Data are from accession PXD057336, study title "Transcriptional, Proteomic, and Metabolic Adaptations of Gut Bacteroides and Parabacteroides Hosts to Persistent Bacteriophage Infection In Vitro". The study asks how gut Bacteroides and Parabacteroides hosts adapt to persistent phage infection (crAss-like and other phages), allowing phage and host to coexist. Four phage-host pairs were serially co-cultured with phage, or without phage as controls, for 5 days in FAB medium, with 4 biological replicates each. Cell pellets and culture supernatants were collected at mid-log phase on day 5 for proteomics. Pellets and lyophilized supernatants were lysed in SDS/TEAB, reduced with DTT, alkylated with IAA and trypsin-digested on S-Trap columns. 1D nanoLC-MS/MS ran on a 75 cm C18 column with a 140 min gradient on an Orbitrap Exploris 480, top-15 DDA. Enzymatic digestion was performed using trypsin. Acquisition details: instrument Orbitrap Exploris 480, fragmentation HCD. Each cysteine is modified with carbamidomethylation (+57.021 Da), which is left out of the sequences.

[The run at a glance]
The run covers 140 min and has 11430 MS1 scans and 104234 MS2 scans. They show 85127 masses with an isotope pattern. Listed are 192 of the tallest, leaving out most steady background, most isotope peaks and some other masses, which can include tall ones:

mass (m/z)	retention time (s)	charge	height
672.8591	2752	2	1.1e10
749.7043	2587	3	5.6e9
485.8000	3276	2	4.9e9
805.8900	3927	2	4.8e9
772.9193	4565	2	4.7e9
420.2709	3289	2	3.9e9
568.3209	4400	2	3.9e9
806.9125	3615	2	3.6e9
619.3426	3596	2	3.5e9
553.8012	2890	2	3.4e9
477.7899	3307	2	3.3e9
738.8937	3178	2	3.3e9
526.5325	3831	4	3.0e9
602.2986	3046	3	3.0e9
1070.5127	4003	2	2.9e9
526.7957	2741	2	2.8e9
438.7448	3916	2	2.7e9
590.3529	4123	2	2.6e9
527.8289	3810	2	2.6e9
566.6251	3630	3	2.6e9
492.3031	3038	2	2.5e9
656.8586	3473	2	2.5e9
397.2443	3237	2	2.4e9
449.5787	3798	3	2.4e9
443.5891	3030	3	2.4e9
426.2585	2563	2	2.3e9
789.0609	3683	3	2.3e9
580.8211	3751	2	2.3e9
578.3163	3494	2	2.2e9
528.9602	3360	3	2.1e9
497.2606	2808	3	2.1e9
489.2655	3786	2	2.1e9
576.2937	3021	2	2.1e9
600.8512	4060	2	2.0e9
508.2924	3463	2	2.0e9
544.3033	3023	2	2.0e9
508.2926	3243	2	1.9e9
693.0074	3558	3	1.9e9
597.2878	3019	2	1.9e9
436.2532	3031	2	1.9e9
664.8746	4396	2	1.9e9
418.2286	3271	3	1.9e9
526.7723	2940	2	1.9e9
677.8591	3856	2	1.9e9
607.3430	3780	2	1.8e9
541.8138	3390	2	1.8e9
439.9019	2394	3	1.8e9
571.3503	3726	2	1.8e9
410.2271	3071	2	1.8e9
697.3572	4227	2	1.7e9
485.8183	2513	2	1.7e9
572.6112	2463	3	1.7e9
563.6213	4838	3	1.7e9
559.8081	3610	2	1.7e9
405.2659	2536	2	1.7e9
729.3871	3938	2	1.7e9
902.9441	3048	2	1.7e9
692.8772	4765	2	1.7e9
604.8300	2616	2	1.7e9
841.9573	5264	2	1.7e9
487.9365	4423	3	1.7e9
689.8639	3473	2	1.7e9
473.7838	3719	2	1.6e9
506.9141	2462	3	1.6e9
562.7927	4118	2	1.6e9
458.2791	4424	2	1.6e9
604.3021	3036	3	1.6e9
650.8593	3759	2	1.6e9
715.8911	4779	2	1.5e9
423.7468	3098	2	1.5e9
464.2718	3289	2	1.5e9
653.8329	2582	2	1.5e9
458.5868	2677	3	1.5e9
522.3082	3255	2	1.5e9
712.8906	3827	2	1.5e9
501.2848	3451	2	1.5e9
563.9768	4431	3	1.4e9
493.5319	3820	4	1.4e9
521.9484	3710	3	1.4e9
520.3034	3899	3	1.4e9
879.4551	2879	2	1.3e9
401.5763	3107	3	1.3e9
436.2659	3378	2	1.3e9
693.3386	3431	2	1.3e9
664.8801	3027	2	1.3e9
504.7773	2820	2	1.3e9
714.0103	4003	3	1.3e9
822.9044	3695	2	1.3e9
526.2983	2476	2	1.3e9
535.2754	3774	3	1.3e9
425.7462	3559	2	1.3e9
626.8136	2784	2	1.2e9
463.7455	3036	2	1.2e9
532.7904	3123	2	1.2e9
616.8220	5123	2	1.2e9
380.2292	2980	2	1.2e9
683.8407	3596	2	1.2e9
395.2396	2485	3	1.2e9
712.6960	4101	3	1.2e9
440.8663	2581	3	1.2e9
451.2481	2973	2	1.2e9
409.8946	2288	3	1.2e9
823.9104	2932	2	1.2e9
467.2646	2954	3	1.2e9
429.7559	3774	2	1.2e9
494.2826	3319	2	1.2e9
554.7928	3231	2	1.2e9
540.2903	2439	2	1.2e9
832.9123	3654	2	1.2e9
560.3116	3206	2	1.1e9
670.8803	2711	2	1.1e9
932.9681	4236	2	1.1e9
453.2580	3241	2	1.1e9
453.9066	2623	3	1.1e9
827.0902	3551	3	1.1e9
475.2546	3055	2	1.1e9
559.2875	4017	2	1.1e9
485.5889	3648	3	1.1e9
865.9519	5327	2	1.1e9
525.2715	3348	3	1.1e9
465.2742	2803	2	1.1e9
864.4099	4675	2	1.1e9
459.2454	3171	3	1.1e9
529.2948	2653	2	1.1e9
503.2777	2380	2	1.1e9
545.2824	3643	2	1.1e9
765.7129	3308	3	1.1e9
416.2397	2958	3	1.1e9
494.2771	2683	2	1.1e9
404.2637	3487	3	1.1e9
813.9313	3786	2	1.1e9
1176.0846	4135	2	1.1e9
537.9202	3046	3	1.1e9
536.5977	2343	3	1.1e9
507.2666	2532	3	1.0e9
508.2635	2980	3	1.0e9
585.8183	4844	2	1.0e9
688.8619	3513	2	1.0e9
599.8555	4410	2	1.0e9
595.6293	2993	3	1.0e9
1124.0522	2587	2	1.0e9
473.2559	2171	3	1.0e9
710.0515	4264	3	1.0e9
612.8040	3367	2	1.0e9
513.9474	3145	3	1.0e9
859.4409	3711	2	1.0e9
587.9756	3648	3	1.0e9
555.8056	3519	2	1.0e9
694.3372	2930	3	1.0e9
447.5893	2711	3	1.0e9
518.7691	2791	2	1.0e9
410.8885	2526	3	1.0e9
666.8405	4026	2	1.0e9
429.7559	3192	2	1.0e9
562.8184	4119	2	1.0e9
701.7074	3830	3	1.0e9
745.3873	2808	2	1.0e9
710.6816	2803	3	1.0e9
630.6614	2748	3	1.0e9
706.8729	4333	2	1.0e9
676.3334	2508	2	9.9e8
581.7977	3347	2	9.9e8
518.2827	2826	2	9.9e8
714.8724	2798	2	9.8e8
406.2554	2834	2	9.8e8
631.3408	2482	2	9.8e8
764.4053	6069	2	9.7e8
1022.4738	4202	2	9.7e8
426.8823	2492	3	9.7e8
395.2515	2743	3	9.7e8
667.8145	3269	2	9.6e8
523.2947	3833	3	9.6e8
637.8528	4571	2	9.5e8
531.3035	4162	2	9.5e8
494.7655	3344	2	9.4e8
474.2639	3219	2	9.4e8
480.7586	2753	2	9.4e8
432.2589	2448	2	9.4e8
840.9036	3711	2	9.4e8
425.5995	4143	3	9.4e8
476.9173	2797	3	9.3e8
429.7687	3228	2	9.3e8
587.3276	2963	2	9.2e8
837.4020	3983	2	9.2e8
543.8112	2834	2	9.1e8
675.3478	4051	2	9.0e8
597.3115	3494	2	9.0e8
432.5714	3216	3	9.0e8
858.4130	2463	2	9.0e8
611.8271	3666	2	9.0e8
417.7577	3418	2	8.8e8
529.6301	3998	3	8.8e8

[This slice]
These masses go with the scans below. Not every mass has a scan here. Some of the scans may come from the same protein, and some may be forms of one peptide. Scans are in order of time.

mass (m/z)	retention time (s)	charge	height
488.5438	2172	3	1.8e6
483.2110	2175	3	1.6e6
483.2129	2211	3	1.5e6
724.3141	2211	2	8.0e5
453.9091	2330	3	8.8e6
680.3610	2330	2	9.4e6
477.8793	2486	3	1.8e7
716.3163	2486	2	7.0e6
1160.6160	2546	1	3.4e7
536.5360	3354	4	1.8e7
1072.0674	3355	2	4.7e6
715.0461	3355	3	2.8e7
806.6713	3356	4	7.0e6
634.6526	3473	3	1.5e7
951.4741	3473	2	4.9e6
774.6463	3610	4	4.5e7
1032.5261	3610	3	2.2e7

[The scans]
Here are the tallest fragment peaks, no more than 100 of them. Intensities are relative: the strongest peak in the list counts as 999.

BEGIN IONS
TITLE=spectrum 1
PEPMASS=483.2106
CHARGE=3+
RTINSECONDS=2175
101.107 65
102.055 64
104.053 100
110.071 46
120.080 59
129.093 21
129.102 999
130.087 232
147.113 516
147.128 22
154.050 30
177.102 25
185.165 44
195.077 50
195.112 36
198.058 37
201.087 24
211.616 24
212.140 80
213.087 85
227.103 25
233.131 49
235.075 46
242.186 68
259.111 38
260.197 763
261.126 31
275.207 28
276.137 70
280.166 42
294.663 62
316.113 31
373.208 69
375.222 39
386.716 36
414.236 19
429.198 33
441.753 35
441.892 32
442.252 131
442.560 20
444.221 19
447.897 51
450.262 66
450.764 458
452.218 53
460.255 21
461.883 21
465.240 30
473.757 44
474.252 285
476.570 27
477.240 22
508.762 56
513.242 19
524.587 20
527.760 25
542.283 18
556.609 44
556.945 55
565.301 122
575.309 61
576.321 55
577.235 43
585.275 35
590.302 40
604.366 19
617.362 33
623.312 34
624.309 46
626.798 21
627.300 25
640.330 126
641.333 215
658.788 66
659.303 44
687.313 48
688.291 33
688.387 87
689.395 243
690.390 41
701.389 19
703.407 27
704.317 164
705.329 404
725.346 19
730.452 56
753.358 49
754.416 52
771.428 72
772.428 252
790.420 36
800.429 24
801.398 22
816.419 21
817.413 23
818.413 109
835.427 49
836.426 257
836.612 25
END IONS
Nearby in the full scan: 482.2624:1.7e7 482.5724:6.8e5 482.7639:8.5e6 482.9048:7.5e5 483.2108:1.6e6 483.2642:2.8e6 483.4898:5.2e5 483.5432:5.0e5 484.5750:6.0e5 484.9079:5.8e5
Matched peaks:
immonium K: 101.107
immonium E: 102.055
immonium M: 104.053
immonium H: 110.071
y1-H2O+: 129.102
y1-NH3+: 130.087
y1+: 147.113
y3+: 373.208
y8++: 477.240
y9++: 527.760
y10++: 585.275
y11++: 658.788
y6+: 701.389
y7+: 816.419
Plausible peptides: {"MM[Oxidation]DTHDTNLPEK": "medium, 75%", "M[Oxidation]MDTHDTNLPEK": "very low, 10%"}
From: DUF349 domain-containing protein (DWX27_23765, A0A3E4I2I1, Bacteroides intestinalis)
Another precursor seems to contribute: KM[Oxidation]LAEDLK, 2+, precursor 482.26. Ions: y2+ 260.197, b2+ 276.137, y3+ 375.222, y6+ 688.387, b7+ 817.413, y7+ 835.427

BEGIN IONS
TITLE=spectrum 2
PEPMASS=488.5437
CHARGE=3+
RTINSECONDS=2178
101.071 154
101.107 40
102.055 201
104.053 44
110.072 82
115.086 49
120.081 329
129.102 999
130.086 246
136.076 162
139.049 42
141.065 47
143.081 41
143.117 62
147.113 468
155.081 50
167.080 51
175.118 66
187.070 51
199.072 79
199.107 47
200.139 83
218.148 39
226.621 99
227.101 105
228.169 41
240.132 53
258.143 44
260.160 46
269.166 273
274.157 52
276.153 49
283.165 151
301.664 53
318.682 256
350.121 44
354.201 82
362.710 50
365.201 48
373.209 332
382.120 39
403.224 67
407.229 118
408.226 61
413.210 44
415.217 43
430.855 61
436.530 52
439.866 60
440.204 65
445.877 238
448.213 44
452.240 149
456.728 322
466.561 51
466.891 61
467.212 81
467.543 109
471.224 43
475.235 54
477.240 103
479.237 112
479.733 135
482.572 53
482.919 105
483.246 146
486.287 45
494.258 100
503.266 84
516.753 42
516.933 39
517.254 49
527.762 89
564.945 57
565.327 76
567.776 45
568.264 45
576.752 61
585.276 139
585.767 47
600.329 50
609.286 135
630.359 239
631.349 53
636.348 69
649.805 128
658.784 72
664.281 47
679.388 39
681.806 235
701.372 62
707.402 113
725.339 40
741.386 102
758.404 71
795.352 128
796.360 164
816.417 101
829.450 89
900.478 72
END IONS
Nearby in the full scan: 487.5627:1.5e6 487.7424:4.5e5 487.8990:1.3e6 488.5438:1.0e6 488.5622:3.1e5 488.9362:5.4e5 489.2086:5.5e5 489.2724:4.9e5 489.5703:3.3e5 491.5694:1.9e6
Matched peaks:
immonium K: 101.107
immonium E: 102.055
immonium M: 104.053
immonium H: 110.072
y1-H2O+: 129.102
y1-NH3+: 130.086
y1+: 147.113
y2-H2O+: 258.143
y2+: 276.153
y3+: 373.209
b6++: 382.120
precursor-CH4SO+++: 467.212
precursor-CH4SO+++ isotope: 467.543
y8++: 477.240
y4+: 486.287
y9++: 527.762
y10-NH3++: 576.752
y10++: 585.276
y5+: 600.329
y11++: 658.784
y6+: 701.372
y7+: 816.417
Plausible peptides: {"M[Oxidation]M[Oxidation]DTHDTNLPEK": "high, 99%"}
From: DUF349 domain-containing protein (DWX27_23765, A0A3E4I2I1, Bacteroides intestinalis)
Another precursor seems to contribute: VKQYM[Oxidation]GEDSPYK, 3+, precursor 487.56. Ions: b2+ 228.169, y3+ 407.229, y4+ 494.258, y5+ 609.286, y7+ 795.352

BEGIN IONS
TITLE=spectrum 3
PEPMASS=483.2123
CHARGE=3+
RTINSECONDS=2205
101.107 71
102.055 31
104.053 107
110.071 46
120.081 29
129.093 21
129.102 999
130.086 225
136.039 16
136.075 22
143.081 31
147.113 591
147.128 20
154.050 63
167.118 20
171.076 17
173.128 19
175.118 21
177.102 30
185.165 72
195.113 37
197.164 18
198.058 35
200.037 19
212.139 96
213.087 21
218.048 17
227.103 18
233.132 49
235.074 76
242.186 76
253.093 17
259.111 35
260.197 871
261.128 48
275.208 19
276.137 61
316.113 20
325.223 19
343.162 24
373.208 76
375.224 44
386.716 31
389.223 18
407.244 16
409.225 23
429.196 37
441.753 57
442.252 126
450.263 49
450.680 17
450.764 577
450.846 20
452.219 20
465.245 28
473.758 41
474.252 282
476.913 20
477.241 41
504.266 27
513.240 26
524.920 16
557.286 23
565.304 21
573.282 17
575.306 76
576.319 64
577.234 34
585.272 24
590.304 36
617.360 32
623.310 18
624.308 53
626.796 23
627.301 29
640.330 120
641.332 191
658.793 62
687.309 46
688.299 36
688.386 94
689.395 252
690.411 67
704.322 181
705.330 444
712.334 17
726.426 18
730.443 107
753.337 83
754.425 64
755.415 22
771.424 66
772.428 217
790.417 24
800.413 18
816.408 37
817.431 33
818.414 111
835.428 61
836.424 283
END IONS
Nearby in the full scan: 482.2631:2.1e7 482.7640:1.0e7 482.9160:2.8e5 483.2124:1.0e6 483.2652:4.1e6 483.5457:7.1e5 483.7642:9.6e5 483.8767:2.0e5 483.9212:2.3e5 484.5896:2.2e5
Relative to scan 2, the neutral mass is about 15.99 Da lighter. Shared peaks include scan 2's y1+, y3+, y7+, y8++, y10++ and y11++.
Matched peaks:
immonium K: 101.107
immonium E: 102.055
immonium M: 104.053
immonium H: 110.071
y1-H2O+: 129.102
y1-NH3+: 130.086
y1+: 147.113
y3+: 373.208
y8++: 477.241
y10++: 585.272
y11-CH4SO++: 626.796
y11-CH4SO++ isotope: 627.301
y11++: 658.793
y7+: 816.408
Plausible peptides: {"MM[Oxidation]DTHDTNLPEK": "fairly high, 85%", "M[Oxidation]MDTHDTNLPEK": "very low, 5%"}
From: DUF349 domain-containing protein (DWX27_23765, A0A3E4I2I1, Bacteroides intestinalis)
Another precursor seems to contribute: KM[Oxidation]LAEDLK, 2+, precursor 482.26. Ions: y2+ 260.197, b2+ 276.137, y3+ 375.224, b3+ 389.223, y4+ 504.266, y5+ 575.306, y6+ 688.386, y7+ 835.428

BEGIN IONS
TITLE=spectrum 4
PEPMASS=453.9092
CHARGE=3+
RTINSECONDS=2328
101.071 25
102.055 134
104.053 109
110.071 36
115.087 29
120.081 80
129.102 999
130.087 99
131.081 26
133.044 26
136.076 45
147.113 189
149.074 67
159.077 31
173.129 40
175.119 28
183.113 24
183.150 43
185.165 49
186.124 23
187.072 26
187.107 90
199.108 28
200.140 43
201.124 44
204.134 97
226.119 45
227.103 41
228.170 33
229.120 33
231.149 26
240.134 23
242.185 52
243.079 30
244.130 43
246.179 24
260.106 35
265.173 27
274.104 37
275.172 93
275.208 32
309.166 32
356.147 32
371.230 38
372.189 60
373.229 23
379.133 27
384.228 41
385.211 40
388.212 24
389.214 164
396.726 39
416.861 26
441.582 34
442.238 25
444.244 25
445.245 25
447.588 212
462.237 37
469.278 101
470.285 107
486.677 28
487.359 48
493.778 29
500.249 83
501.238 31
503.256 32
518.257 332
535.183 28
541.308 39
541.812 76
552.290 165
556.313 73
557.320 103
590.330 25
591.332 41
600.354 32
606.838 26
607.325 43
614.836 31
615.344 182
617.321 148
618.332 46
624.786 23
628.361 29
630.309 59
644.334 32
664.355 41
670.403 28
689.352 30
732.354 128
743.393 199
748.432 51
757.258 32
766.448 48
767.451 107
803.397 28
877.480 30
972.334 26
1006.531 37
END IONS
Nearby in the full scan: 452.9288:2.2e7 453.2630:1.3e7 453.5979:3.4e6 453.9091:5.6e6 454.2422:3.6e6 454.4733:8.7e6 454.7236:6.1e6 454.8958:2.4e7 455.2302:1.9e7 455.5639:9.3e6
Matched peaks:
immonium E: 102.055
y1-H2O+: 129.102
y1-NH3+: 130.087
y1+: 147.113
y2-H2O+: 186.124
y2-NH3+: 187.107
y2+: 204.134
b2+: 242.185
internal SAD: 274.104
y3+: 275.172
y6++: 309.166
b3+: 371.230
y4-NH3+: 372.189
y4+: 389.214
internal KEVS: 444.244
y5-H2O+: 500.249
y5+: 518.257
y6+: 617.321
b6+: 628.361
y7+: 732.354
b7+: 743.393
y8+: 803.397
Plausible peptides: {"LKEVSADVENAGK": "high, 99%"}
From: DUF349 domain-containing protein (DWX27_23765, A0A3E4I2I1, Bacteroides intestinalis)

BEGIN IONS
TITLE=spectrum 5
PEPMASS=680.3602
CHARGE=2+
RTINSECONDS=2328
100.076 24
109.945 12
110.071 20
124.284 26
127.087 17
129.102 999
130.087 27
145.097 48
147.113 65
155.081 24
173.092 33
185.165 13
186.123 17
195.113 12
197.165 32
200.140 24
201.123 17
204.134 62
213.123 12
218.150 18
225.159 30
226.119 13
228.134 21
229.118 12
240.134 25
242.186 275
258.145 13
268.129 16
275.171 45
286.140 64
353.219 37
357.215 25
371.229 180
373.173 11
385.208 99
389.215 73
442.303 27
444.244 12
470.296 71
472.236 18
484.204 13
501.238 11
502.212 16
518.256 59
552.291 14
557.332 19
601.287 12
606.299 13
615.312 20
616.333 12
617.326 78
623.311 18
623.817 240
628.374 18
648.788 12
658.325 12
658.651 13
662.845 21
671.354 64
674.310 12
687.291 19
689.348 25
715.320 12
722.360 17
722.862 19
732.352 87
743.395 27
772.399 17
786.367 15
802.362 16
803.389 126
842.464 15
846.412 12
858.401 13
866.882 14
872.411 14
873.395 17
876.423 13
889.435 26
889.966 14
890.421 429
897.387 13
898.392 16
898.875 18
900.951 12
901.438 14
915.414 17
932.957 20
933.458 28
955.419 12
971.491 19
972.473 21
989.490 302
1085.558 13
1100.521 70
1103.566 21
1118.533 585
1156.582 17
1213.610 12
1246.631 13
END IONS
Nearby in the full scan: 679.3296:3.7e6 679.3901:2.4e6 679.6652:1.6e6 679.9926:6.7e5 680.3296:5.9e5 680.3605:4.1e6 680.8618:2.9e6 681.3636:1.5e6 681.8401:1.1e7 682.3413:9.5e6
Same neutral mass as scan 4, at another charge and at about the same time. The peaks in common include that scan's y1+, y2+, y3+, y4+, y5+, y6+, y7+ and y8+.
Matched peaks:
y1-H2O+: 129.102
y1-NH3+: 130.087
y1+: 147.113
y2-H2O+: 186.123
internal EV-CO: 201.123
y2+: 204.134
b2-NH3+: 225.159
internal EV: 229.118
b2+: 242.186
y3-NH3+: 258.145
y3+: 275.171
internal ADV: 286.140
b3-H2O+: 353.219
internal KEV: 357.215
b3+: 371.229
internal VSAD: 373.173
y4+: 389.215
a4+: 442.303
internal KEVS: 444.244
b4+: 470.296
y5+: 518.256
b5+: 557.332
y6+: 617.326
y12++: 623.817
precursor-H2O++: 671.354
y7-NH3+: 715.320
y7+: 732.352
b7+: 743.395
y8-NH3+: 786.367
y8+: 803.389
b8+: 842.464
y9-H2O+: 872.411
y9-NH3+: 873.395
y9+: 890.421
y10+: 989.490
y11-H2O+: 1100.521
y11+: 1118.533
b11+: 1156.582
b12+: 1213.610
y12+: 1246.631
Plausible peptides: {"LKEVSADVENAGK": "high, 99%"}
From: DUF349 domain-containing protein (DWX27_23765, A0A3E4I2I1, Bacteroides intestinalis)

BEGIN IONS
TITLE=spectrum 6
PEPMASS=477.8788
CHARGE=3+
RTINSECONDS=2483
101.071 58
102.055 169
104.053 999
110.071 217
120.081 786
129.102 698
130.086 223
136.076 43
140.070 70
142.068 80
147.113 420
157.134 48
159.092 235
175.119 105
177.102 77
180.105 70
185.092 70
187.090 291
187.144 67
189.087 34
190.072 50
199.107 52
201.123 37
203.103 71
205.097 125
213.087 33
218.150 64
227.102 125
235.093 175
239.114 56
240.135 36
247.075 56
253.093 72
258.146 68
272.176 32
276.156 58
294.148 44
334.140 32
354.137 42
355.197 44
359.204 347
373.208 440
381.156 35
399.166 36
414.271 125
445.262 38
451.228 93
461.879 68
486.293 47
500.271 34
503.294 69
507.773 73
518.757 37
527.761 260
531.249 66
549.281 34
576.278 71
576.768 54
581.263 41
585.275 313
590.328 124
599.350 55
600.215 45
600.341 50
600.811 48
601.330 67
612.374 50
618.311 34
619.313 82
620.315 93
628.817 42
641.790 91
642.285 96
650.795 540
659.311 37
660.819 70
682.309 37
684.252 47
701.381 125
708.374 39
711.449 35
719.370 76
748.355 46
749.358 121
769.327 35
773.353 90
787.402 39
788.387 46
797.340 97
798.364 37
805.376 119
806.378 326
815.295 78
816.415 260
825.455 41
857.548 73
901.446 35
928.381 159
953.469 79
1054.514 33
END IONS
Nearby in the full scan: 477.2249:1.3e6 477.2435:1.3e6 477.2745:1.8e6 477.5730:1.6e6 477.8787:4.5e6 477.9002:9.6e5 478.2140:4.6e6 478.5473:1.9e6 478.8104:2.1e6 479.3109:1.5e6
Compared with scan 3, this peptide measures about 16.00 Da lighter. Recurring here: scan 3's y1+, y3+, y7+ and y10++. Shifted by that mass, divided by the ion's charge: scan 3's y11++ to 650.795.
Matched peaks:
immonium E: 102.055
immonium M: 104.053
immonium H: 110.071
y1-H2O+: 129.102
y1-NH3+: 130.086
y1+: 147.113
a2+: 235.093
y2-H2O+: 258.146
y2+: 276.156
y3-H2O+: 355.197
y3+: 373.208
y4+: 486.293
y9-H2O++: 518.757
y9++: 527.761
y10-NH3++: 576.768
y10++: 585.275
y5+: 600.341
y11-H2O++: 641.790
y11-NH3++: 642.285
y11++: 650.795
y6+: 701.381
y7+: 816.415
y8+: 953.469
y9+: 1054.514
Plausible peptides: {"MMDTHDTNLPEK": "high, 99%"}
From: DUF349 domain-containing protein (DWX27_23765, A0A3E4I2I1, Bacteroides intestinalis)
Another precursor seems to contribute: ETWLKNQGDPSR, 3+, precursor 477.57. Ions: y1+ 175.119, y3+ 359.204, y5+ 531.249, y6+ 659.311, y7+ 773.353, y8+ 901.446

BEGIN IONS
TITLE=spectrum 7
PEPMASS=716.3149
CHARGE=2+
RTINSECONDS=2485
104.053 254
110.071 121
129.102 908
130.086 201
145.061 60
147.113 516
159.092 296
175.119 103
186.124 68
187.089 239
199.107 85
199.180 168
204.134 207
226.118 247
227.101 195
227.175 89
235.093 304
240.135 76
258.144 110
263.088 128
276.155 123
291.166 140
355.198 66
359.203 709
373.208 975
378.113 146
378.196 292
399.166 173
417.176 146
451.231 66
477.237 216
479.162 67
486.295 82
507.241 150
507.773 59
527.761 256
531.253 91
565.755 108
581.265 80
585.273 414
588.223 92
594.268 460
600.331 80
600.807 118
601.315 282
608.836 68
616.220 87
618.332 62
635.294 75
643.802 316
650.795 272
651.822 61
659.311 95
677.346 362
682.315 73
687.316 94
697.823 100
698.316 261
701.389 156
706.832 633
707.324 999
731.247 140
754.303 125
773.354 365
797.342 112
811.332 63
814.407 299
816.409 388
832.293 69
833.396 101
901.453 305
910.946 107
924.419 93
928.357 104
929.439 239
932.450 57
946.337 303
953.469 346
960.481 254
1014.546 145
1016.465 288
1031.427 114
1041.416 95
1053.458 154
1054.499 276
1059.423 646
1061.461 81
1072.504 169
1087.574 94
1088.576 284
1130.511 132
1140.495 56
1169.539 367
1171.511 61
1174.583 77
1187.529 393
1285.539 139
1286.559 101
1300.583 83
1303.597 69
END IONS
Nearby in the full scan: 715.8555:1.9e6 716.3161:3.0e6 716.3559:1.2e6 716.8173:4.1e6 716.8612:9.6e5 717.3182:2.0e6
The same neutral mass as scan 6, at another charge and at about the same time. Recurring here: scan 6's y3+, y4+, y5+, y7+, y8+, y9++, y10++ and y11++.
Matched peaks:
immonium M: 104.053
immonium H: 110.071
y1-H2O+: 129.102
y1-NH3+: 130.086
y1+: 147.113
internal PE-CO: 199.107
internal PE: 227.101
a2+: 235.093
y2-H2O+: 258.144
b2+: 263.088
y2+: 276.155
y3-H2O+: 355.198
y3+: 373.208
b3+: 378.113
y8++: 477.237
b4+: 479.162
y4+: 486.295
y9++: 527.761
y10++: 585.273
a5+: 588.223
y5+: 600.331
b5+: 616.220
y11++: 650.795
b6+: 731.247
y7+: 816.409
b7+: 832.293
b8+: 946.337
y8+: 953.469
a9+: 1031.427
b9-H2O+: 1041.416
b9+: 1059.423
y10+: 1169.539
y11+: 1300.583
Plausible peptides: {"MMDTHDTNLPEK": "high, 99%"}
From: DUF349 domain-containing protein (DWX27_23765, A0A3E4I2I1, Bacteroides intestinalis)

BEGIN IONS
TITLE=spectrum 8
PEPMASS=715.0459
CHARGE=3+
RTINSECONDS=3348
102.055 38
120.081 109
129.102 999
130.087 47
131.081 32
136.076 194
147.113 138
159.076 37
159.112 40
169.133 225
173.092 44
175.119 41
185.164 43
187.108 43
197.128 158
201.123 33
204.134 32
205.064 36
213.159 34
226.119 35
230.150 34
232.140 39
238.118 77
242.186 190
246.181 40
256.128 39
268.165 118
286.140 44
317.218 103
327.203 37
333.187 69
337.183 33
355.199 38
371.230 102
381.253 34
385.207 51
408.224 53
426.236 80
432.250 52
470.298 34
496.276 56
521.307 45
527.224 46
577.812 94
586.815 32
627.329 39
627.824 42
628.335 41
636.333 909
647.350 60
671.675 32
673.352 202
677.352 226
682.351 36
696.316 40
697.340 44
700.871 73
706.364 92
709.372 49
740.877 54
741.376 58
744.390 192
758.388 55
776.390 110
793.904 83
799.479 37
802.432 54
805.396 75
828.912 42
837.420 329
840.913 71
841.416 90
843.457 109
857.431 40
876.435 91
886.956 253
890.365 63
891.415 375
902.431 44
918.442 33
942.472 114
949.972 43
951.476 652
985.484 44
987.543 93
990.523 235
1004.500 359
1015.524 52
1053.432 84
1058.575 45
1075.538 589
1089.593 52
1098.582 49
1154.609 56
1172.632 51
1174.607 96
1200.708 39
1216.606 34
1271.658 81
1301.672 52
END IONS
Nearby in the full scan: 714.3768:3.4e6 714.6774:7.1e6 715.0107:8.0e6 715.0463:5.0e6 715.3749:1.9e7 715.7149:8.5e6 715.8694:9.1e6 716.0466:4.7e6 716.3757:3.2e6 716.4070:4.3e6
Against scan 5, this peptide measures about 783.41 Da heavier. Shared peaks include scan 5's b2+, b3+, b4+ and y1+. Moved by the same mass, divided by the ion's charge: that scan's y2+ to 987.543 (y9+ here), y3+ to 1058.575 (y10+ here), y4+ to 1172.632 (y11+ here), y5+ to 1301.672 (y12+ here), y12++ to 1015.524 (y19++ here).
Matched peaks:
immonium E: 102.055
y1-H2O+: 129.102
y1-NH3+: 130.087
y1+: 147.113
y3++: 159.112
b2+: 242.186
internal ADV: 286.140
y3+: 317.218
b3+: 371.230
y4+: 432.250
b4+: 470.298
y11-H2O++: 577.812
y11++: 586.815
y19+++: 677.352
y13++: 700.871
precursor-NH3+++: 709.372
y14++: 758.388
y15++: 793.904
y7+: 802.432
y16-NH3++: 828.912
y16++: 837.420
y17++: 886.956
b18++: 942.472
y18++: 951.476
y9+: 987.543
y19++: 1015.524
y10+: 1058.575
y11-H2O+: 1154.609
y11+: 1172.632
y12+: 1301.672
Plausible peptides: {"LKEVSADVENAGKQEIDGLK": "high, 99%"}
From: DUF349 domain-containing protein (DWX27_23765, A0A3E4I2I1, Bacteroides intestinalis)
Another precursor seems to contribute: VSGM[Oxidation]AAEGGNYVFVAPDKEGK, 3+, precursor 714.68. Ions: b2+ 187.108, y2+ 204.134, y6+ 673.352, y7+ 744.390, y8+ 843.457, b10+ 890.365, y9+ 990.523, b11+ 1053.432, y10+ 1089.593

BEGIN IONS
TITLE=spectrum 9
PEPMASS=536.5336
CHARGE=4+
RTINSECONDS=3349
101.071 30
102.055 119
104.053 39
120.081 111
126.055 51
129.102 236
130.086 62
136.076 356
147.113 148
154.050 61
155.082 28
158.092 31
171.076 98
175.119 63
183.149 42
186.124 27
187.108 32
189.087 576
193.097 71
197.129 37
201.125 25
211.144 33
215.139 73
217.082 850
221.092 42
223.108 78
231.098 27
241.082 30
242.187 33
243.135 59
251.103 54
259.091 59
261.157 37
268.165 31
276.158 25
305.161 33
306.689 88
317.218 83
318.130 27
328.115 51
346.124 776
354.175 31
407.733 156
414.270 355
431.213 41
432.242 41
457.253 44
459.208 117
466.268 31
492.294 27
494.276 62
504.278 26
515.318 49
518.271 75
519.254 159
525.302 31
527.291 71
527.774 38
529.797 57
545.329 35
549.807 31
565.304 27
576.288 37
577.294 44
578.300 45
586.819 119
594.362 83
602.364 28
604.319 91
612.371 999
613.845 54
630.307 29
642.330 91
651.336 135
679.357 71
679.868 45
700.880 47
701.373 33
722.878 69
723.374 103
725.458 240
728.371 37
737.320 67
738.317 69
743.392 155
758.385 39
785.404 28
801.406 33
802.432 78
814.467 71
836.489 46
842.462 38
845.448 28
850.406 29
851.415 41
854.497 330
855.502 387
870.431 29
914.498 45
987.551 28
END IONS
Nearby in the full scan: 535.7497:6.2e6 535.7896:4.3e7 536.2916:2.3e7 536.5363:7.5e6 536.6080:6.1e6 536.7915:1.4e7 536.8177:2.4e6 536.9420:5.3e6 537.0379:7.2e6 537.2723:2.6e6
The same neutral mass as scan 8, in a different charge state and at about the same time. Shared peaks include scan 8's y1+, y3+, y4+, y7+, y9+, y11++, y13++ and y14++.
Matched peaks:
immonium Q: 101.071
immonium E: 102.055
y1-H2O+: 129.102
y1-NH3+: 130.086
y1+: 147.113
b2+: 242.187
y3+: 317.218
y4+: 432.242
y8-NH3++: 457.253
y9++: 494.276
y10++: 529.797
y5+: 545.329
y11-NH3++: 578.300
y11++: 586.819
y12-H2O++: 642.330
y12++: 651.336
y13++: 700.880
b7+: 743.392
y14++: 758.385
y7-NH3+: 785.404
y7+: 802.432
a8+: 814.467
b8+: 842.462
y9+: 987.551
Plausible peptides: {"LKEVSADVENAGKQEIDGLK": "fairly high, 90%"}
From: DUF349 domain-containing protein (DWX27_23765, A0A3E4I2I1, Bacteroides intestinalis)
Another precursor seems to contribute: SEELPTPGLK, 2+, precursor 535.79. Ions: b2+ 217.082, b3+ 346.124, y4+ 414.270, b4+ 459.208, y5+ 515.318, y6+ 612.371, y7+ 725.458, y8+ 854.497

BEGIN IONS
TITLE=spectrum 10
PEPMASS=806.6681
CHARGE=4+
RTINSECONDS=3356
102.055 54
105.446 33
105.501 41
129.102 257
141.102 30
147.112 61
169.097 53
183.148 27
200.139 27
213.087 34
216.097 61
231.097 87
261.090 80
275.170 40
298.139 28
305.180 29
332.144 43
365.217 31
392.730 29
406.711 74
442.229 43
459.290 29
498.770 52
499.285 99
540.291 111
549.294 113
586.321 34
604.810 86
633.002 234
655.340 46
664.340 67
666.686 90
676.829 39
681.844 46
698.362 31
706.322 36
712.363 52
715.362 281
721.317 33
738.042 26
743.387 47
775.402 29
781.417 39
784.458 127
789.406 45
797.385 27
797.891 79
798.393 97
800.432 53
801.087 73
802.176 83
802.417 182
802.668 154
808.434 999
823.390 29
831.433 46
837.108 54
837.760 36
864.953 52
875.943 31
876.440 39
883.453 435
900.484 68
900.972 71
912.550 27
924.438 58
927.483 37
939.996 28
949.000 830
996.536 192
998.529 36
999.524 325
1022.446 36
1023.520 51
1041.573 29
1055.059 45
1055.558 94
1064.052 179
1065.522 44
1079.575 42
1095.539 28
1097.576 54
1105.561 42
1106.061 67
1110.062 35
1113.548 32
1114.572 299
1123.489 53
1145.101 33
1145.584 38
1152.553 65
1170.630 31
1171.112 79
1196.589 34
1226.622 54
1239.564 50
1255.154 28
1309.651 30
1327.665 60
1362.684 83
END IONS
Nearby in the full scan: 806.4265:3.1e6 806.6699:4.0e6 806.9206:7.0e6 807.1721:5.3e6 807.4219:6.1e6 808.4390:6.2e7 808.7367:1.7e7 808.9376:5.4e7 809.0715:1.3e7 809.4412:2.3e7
Matched peaks:
immonium E: 102.055
y1-H2O+: 129.102
internal PA-CO: 141.102
y1+: 147.112
internal PA: 169.097
b2+: 200.139
internal TE-H2O: 213.087
internal TE: 231.097
y2+: 275.170
internal EPA: 298.139
internal TET: 332.144
y7++: 392.730
b8++: 406.711
b9++: 442.229
y4+: 459.290
b10++: 498.770
b5+: 499.285
b11-H2O++: 540.291
b11++: 549.294
b6+: 586.321
b12-H2O++: 604.810
y17+++: 633.002
b13-H2O++: 655.340
b13++: 664.340
y18+++: 666.686
b7+: 715.362
y20+++: 743.387
y7+: 784.458
y14++: 800.432
precursor-H2O++++: 802.176
precursor-NH3++++: 802.417
precursor-NH3++++ isotope: 802.668
y23+++: 837.108
y15++: 864.953
b9+: 883.453
y16++: 900.484
y8+: 912.550
y17-H2O++: 939.996
y17++: 949.000
b10+: 996.536
y18++: 999.524
y19++: 1064.052
b11-H2O+: 1079.575
b11+: 1097.576
y20-H2O++: 1105.561
y20-NH3++: 1106.061
y20++: 1114.572
y10+: 1170.630
y21++: 1171.112
b12+: 1226.622
y23++: 1255.154
b13-H2O+: 1309.651
b13+: 1327.665
Plausible peptides: {"KAAEVSEPALTETPAEEATKEEKPVEAIQK": "high, 99%"}
From: DUF349 domain-containing protein (DWX27_23765, A0A3E4I2I1, Bacteroides intestinalis)

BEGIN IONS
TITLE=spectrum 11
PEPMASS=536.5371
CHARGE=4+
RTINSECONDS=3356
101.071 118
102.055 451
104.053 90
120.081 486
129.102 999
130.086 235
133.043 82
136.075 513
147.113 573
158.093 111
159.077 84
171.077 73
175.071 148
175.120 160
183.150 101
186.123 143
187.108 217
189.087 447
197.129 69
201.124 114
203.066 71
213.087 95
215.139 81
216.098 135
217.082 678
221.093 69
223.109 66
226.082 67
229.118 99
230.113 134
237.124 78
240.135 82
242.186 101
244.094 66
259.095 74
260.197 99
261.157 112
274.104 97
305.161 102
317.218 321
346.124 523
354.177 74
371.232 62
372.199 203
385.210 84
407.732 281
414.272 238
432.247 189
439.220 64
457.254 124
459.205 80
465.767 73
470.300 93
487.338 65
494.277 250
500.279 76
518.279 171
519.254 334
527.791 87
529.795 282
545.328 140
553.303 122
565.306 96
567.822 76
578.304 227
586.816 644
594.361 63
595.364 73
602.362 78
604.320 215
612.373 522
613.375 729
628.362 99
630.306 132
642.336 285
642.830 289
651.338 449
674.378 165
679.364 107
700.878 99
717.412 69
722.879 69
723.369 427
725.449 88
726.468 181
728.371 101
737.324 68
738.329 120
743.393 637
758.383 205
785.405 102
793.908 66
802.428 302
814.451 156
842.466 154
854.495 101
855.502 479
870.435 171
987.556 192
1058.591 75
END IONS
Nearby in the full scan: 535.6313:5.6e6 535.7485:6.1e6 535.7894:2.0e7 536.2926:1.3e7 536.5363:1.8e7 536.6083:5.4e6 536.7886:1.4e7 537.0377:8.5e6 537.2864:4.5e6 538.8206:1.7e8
Same neutral mass as scan 8, in a different charge state and at about the same time. Shared peaks include scan 8's y4+, y7+, y9+, y10+, y11++, y13++, y14++ and y15++.
Matched peaks:
immonium Q: 101.071
immonium E: 102.055
y1-H2O+: 129.102
y1-NH3+: 130.086
y1+: 147.113
b2+: 242.186
y2+: 260.197
internal SAD: 274.104
y3+: 317.218
b3+: 371.232
b7++: 372.199
y4+: 432.247
y8-NH3++: 457.254
y8++: 465.767
b4+: 470.300
y9++: 494.277
y10++: 529.795
y5+: 545.328
y11-NH3++: 578.304
y11++: 586.816
b6+: 628.362
y12-H2O++: 642.336
y12-NH3++: 642.830
y12++: 651.338
y6+: 674.378
y13++: 700.878
b7+: 743.393
y14++: 758.383
y7-NH3+: 785.405
y15++: 793.908
y7+: 802.428
b8+: 842.466
y9+: 987.556
y10+: 1058.591
Plausible peptides: {"LKEVSADVENAGKQEIDGLK": "high, 99%"}
From: DUF349 domain-containing protein (DWX27_23765, A0A3E4I2I1, Bacteroides intestinalis)
Another precursor seems to contribute: SEELPTPGLK, 2+, precursor 535.79. Ions: b2+ 217.082, b3+ 346.124, y4+ 414.272, b4+ 459.205, y6+ 612.373, y8+ 854.495

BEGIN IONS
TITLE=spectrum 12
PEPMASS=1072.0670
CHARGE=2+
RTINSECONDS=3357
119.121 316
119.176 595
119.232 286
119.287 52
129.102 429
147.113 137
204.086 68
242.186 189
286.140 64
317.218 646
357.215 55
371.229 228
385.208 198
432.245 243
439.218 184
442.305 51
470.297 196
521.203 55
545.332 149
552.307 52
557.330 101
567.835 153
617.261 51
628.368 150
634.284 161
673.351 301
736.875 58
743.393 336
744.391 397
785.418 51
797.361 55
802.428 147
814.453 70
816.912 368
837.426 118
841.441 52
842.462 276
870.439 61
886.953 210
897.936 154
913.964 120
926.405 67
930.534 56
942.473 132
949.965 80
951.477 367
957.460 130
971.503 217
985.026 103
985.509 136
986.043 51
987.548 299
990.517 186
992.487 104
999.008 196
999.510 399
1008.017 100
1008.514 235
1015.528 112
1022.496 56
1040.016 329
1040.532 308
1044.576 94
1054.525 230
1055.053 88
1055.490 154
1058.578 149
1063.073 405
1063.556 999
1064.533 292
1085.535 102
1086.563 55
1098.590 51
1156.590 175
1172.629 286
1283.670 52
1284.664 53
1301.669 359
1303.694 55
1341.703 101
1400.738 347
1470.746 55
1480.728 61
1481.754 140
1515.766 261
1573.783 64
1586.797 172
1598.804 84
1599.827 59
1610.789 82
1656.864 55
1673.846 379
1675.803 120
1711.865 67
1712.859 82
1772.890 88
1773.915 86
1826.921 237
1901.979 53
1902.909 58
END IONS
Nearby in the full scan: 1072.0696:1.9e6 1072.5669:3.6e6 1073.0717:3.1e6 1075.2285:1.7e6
The same neutral mass as scan 11, at another charge and at about the same time. Recurring here: scan 11's b8+, y1+, y3+, y4+, y5+, y7+, y9+ and y10+.
Matched peaks:
y1-H2O+: 129.102
y1+: 147.113
b2+: 242.186
internal ADV: 286.140
y3+: 317.218
internal KEV: 357.215
b3+: 371.229
y4+: 432.245
a4+: 442.305
b4+: 470.297
y5+: 545.332
b5+: 557.330
b6+: 628.368
b7+: 743.393
y7+: 802.428
y16++: 837.426
b8+: 842.462
y17++: 886.953
b17++: 913.964
y8+: 930.534
b18++: 942.473
y18++: 951.477
b9+: 971.503
y9+: 987.548
b19++: 999.008
b19++ isotope: 999.510
y19++: 1015.528
y10+: 1058.578
precursor-H2O++: 1063.073
precursor-NH3++: 1063.556
b10+: 1085.535
b11+: 1156.590
y11+: 1172.629
y12-H2O+: 1283.670
y12-NH3+: 1284.664
y12+: 1301.669
b13+: 1341.703
y13+: 1400.738
y14+: 1515.766
y15+: 1586.797
b15+: 1598.804
y16+: 1673.846
b16+: 1711.865
b16+ isotope: 1712.859
y17+: 1772.890
b17+: 1826.921
Plausible peptides: {"LKEVSADVENAGKQEIDGLK": "high, 99%"}
From: DUF349 domain-containing protein (DWX27_23765, A0A3E4I2I1, Bacteroides intestinalis)

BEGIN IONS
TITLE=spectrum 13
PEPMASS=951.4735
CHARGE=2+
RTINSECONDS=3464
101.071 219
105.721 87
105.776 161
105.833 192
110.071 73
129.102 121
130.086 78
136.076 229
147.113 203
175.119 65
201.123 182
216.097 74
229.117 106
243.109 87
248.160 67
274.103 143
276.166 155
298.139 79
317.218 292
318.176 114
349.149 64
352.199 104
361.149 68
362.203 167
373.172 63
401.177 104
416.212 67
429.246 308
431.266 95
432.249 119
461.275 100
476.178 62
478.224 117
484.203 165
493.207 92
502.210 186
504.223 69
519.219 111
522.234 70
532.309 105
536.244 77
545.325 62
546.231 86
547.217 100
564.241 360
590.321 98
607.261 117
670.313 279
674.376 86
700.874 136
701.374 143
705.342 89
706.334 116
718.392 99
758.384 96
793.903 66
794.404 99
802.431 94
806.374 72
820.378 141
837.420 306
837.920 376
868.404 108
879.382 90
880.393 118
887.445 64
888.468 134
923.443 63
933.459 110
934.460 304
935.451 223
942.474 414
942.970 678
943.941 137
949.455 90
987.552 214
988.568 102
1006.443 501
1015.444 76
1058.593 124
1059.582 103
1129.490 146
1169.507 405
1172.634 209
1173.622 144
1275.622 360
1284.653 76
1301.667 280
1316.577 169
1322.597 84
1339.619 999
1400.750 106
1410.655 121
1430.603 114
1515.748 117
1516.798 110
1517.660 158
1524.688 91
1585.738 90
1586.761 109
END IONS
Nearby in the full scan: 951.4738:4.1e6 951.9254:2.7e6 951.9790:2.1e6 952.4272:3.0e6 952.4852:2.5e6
Against scan 9, this peptide measures about 241.17 Da lighter. Recurring here: scan 9's y1+, y3+, y4+, y5+, y7+, y9+, y13++ and y14++. Moved by the same mass: that scan's b7+ to 502.210 (b5+ here).
Matched peaks:
immonium Q: 101.071
y1-H2O+: 129.102
y1-NH3+: 130.086
y1+: 147.113
a2+: 201.123
b2+: 229.117
internal NAG: 243.109
internal SAD: 274.103
b3-H2O+: 298.139
y3+: 317.218
internal VSAD: 373.172
y4+: 432.249
b5-H2O+: 484.203
b5+: 502.210
y5+: 545.325
b13-H2O++: 670.313
y6+: 674.376
y13++: 700.874
y13++ isotope: 701.374
y14++: 758.384
y15++: 793.903
y15++ isotope: 794.404
y7+: 802.431
y16++: 837.420
y16++ isotope: 837.920
precursor-H2O++: 942.474
precursor-NH3++: 942.970
y9+: 987.552
y10+: 1058.593
y11+: 1172.634
y12-NH3+: 1284.653
y12+: 1301.667
b13-H2O+: 1339.619
y13+: 1400.750
y14+: 1515.748
b15+: 1585.738
Plausible peptides: {"EVSADVENAGKQEIDGLK": "high, 99%"}
From: DUF349 domain-containing protein (DWX27_23765, A0A3E4I2I1, Bacteroides intestinalis)
Another precursor seems to contribute: AGVGTSNFYGENVESDTR, 2+, precursor 951.93. Ions: y1+ 175.119, y2+ 276.166, y4+ 478.224, y6+ 706.334, y7+ 820.378, y9+ 1006.443, y10+ 1169.507, y11+ 1316.577, y13+ 1517.660

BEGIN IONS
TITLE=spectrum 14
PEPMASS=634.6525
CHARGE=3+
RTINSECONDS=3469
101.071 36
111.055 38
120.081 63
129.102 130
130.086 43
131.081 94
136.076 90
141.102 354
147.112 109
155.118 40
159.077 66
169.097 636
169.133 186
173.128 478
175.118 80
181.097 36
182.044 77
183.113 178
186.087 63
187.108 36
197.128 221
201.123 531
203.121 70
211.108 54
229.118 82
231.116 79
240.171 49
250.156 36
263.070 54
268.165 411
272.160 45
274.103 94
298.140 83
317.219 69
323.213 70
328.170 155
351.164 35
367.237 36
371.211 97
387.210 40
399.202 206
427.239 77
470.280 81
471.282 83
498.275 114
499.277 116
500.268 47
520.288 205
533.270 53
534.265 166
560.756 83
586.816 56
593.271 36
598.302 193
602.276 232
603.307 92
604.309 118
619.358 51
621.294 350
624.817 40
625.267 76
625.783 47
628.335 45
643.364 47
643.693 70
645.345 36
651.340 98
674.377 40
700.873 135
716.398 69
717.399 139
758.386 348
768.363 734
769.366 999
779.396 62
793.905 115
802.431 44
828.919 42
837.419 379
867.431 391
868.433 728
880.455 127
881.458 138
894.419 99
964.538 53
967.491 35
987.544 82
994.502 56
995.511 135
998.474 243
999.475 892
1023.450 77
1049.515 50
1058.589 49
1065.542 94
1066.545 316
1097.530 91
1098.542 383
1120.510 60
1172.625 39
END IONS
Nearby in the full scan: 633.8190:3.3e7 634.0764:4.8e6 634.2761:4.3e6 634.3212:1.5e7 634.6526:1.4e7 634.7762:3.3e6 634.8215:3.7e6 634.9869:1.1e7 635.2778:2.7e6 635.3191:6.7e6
The same neutral mass as scan 13, at another charge and at about the same time. Recurring here: that scan's y7+, y9+, y10+, y11+, y13++, y14++, y15++ and y16++.
Matched peaks:
immonium Q: 101.071
y1-H2O+: 129.102
y1-NH3+: 130.086
y1+: 147.112
a2+: 201.123
b2-H2O+: 211.108
b2+: 229.118
b3-H2O+: 298.140
y3+: 317.219
y11++: 586.816
y12++: 651.340
y6+: 674.377
y13++: 700.873
y14++: 758.386
y15++: 793.905
y7+: 802.431
y16-NH3++: 828.919
y16++: 837.419
y9+: 987.544
y10+: 1058.589
y11+: 1172.625
Plausible peptides: {"EVSADVENAGKQEIDGLK": "high, 99%"}
From: DUF349 domain-containing protein (DWX27_23765, A0A3E4I2I1, Bacteroides intestinalis)
Another precursor seems to contribute: APVMVFSGTNSR, 2+, precursor 633.32. Ions: b2+ 169.097, y1+ 175.118, b3+ 268.165, b5+ 498.275, y5+ 534.265, y6+ 621.294, b6+ 645.345, y7+ 768.363, y8+ 867.431, y9+ 998.474

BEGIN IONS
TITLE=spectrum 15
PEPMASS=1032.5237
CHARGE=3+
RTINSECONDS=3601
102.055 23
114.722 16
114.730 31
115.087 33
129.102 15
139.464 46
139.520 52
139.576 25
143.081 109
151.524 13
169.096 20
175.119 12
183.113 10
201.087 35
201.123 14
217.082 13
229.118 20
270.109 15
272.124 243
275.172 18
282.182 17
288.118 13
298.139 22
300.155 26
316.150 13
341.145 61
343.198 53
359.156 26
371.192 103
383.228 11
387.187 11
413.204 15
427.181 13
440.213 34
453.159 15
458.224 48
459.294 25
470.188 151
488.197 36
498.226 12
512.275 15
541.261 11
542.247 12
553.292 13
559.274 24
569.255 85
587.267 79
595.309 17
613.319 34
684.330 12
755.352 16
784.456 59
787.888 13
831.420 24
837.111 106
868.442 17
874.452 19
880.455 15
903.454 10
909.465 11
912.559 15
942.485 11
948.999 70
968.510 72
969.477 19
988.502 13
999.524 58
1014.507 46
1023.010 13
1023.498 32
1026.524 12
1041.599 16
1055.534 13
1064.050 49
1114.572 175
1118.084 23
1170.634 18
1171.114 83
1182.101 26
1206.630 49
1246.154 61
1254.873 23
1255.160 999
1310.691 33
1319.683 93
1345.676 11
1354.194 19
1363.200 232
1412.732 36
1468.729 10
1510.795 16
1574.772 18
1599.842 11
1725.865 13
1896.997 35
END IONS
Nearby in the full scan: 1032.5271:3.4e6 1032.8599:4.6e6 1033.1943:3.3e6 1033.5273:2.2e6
Against scan 10, the neutral mass is about 128.09 Da lighter. The peaks in common include scan 10's y8+, y10+, y17++, y18++, y19++, y20++, y21++ and y23++. Shifted by that mass: that scan's b5+ to 371.192 (b4+ here), b6+ to 458.224 (b5+ here), b7+ to 587.267 (b6+ here), b9+ to 755.352 (b8+ here), b10+ to 868.442 (b9+ here).
Matched peaks:
immonium E: 102.055
a2+: 115.087
y1-H2O+: 129.102
b2+: 143.081
internal PA: 169.096
internal AE: 201.087
internal EV-CO: 201.123
internal SE: 217.082
internal EV: 229.118
b3+: 272.124
y2+: 275.172
internal PAL: 282.182
internal EPA: 298.139
internal AEV: 300.155
internal EVS: 316.150
a4+: 343.198
b4+: 371.192
internal PALT: 383.228
internal KEE: 387.187
internal VSEP: 413.204
internal PAEE: 427.181
b5-H2O+: 440.213
b5+: 458.224
y4+: 459.294
internal PALTE: 512.275
a6+: 559.274
b6-H2O+: 569.255
b6+: 587.267
internal PALTET: 613.319
b7+: 684.330
b8+: 755.352
y7+: 784.456
b9+: 868.442
y8+: 912.559
y17++: 948.999
b10+: 969.477
y18++: 999.524
precursor-H2O+++: 1026.524
y9+: 1041.599
y19-NH3++: 1055.534
y19++: 1064.050
y20++: 1114.572
y10+: 1170.634
y21++: 1171.114
y22++: 1206.630
y23-H2O++: 1246.154
y23++: 1255.160
y24-H2O++: 1310.691
y24++: 1319.683
b26-H2O++: 1345.676
y25-H2O++: 1354.194
y25++: 1363.200
y26++: 1412.732
y27-NH3++: 1468.729
y14+: 1599.842
y17+: 1896.997
Plausible peptides: {"AAEVSEPALTETPAEEATKEEKPVEAIQK": "high, 99%"}
From: DUF349 domain-containing protein (DWX27_23765, A0A3E4I2I1, Bacteroides intestinalis)

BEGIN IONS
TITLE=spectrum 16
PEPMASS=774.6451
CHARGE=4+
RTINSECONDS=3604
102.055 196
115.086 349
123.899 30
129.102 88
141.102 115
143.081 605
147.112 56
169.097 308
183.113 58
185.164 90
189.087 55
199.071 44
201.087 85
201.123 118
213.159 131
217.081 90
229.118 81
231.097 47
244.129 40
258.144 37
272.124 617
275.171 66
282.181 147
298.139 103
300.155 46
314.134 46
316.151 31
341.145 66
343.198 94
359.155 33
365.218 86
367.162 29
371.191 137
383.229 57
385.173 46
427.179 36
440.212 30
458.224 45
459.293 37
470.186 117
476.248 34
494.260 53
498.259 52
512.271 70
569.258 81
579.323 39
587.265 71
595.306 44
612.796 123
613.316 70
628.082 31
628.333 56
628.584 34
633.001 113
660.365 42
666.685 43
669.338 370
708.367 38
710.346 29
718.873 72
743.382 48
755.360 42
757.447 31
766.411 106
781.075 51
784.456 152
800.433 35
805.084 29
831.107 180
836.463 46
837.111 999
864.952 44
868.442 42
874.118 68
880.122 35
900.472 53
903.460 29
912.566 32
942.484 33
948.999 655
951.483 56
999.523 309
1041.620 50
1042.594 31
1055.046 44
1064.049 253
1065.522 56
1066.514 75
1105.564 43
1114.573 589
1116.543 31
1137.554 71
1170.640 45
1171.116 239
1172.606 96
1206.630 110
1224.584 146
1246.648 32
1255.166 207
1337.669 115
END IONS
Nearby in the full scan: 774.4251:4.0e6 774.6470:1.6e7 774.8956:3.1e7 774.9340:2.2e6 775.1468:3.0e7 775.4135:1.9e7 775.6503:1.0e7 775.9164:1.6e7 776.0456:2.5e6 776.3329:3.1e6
The same neutral mass as scan 15, at another charge and at about the same time. The peaks in common include scan 15's y10+, y17++, y18++, y19++, y20++, y21++, y22++ and y23++.
Matched peaks:
immonium E: 102.055
a2+: 115.086
y1-H2O+: 129.102
internal PA-CO: 141.102
b2+: 143.081
y1+: 147.112
internal PA: 169.097
internal SE-CO: 189.087
internal SE-H2O: 199.071
internal AE: 201.087
internal EV-CO: 201.123
internal SE: 217.081
internal EV: 229.118
internal TE: 231.097
a3+: 244.129
y2-NH3+: 258.144
b3+: 272.124
y2+: 275.171
internal PAL: 282.181
internal EPA: 298.139
internal AEV: 300.155
internal SEP: 314.134
internal EVS: 316.151
a4+: 343.198
b4+: 371.191
internal PALT: 383.229
internal SEPA: 385.173
internal PAEE: 427.179
b5-H2O+: 440.212
b5+: 458.224
y4+: 459.293
internal PALTE: 512.271
b6-H2O+: 569.258
b6+: 587.265
internal PALTET: 613.316
y17+++: 633.001
y18+++: 666.685
y20+++: 743.382
b8+: 755.360
y21+++: 781.075
y7+: 784.456
y14++: 800.433
y23+++: 837.111
y15++: 864.952
b9+: 868.442
y24+++: 880.122
y16++: 900.472
y17++: 948.999
b10-H2O+: 951.483
y18++: 999.523
y19-H2O++: 1055.046
y19++: 1064.049
y20-H2O++: 1105.564
y20++: 1114.573
y10+: 1170.640
y21++: 1171.116
y22++: 1206.630
y23-NH3++: 1246.648
y23++: 1255.166
Plausible peptides: {"AAEVSEPALTETPAEEATKEEKPVEAIQK": "high, 99%"}
From: DUF349 domain-containing protein (DWX27_23765, A0A3E4I2I1, Bacteroides intestinalis)
Another precursor seems to contribute: LVLSADDKEFVGTR, 2+, precursor 775.41. Ions: b2+ 213.159, y5+ 579.323, y6+ 708.367, y7+ 836.463, y9+ 1066.514, y10+ 1137.554, y11+ 1224.584, y12+ 1337.669

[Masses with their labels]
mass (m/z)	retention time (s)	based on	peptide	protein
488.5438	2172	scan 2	M[Oxidation]M[Oxidation]DTHDTNLPEK	DUF349 domain-containing protein (A0A3E4I2I1)
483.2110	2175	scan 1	MM[Oxidation]DTHDTNLPEK (site uncertain)	DUF349 domain-containing protein (A0A3E4I2I1)
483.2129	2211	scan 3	MM[Oxidation]DTHDTNLPEK (site uncertain)	DUF349 domain-containing protein (A0A3E4I2I1)
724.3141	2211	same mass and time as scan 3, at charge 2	MM[Oxidation]DTHDTNLPEK (site uncertain)	DUF349 domain-containing protein (A0A3E4I2I1)
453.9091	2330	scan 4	LKEVSADVENAGK	DUF349 domain-containing protein (A0A3E4I2I1)
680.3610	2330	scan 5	LKEVSADVENAGK	DUF349 domain-containing protein (A0A3E4I2I1)
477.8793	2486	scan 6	MMDTHDTNLPEK	DUF349 domain-containing protein (A0A3E4I2I1)
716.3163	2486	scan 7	MMDTHDTNLPEK	DUF349 domain-containing protein (A0A3E4I2I1)
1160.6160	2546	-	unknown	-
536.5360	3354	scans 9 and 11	LKEVSADVENAGKQEIDGLK	DUF349 domain-containing protein (A0A3E4I2I1)
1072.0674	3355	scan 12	LKEVSADVENAGKQEIDGLK	DUF349 domain-containing protein (A0A3E4I2I1)
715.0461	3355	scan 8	LKEVSADVENAGKQEIDGLK	DUF349 domain-containing protein (A0A3E4I2I1)
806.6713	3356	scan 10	KAAEVSEPALTETPAEEATKEEKPVEAIQK	DUF349 domain-containing protein (A0A3E4I2I1)
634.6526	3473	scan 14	EVSADVENAGKQEIDGLK	DUF349 domain-containing protein (A0A3E4I2I1)
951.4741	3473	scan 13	EVSADVENAGKQEIDGLK	DUF349 domain-containing protein (A0A3E4I2I1)
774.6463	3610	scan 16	AAEVSEPALTETPAEEATKEEKPVEAIQK	DUF349 domain-containing protein (A0A3E4I2I1)
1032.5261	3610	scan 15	AAEVSEPALTETPAEEATKEEKPVEAIQK	DUF349 domain-containing protein (A0A3E4I2I1)

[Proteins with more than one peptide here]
- Scans 1, 2, 3, 4, 5, 6, 7, 8, 9, 10, 11, 12, 13, 14, 15 and 16: 6 peptides of DUF349 domain-containing protein (DWX27_23765, A0A3E4I2I1, Bacteroides intestinalis). These scans cover residues 1-12, 21-50 and 60-79 of its 618 residues.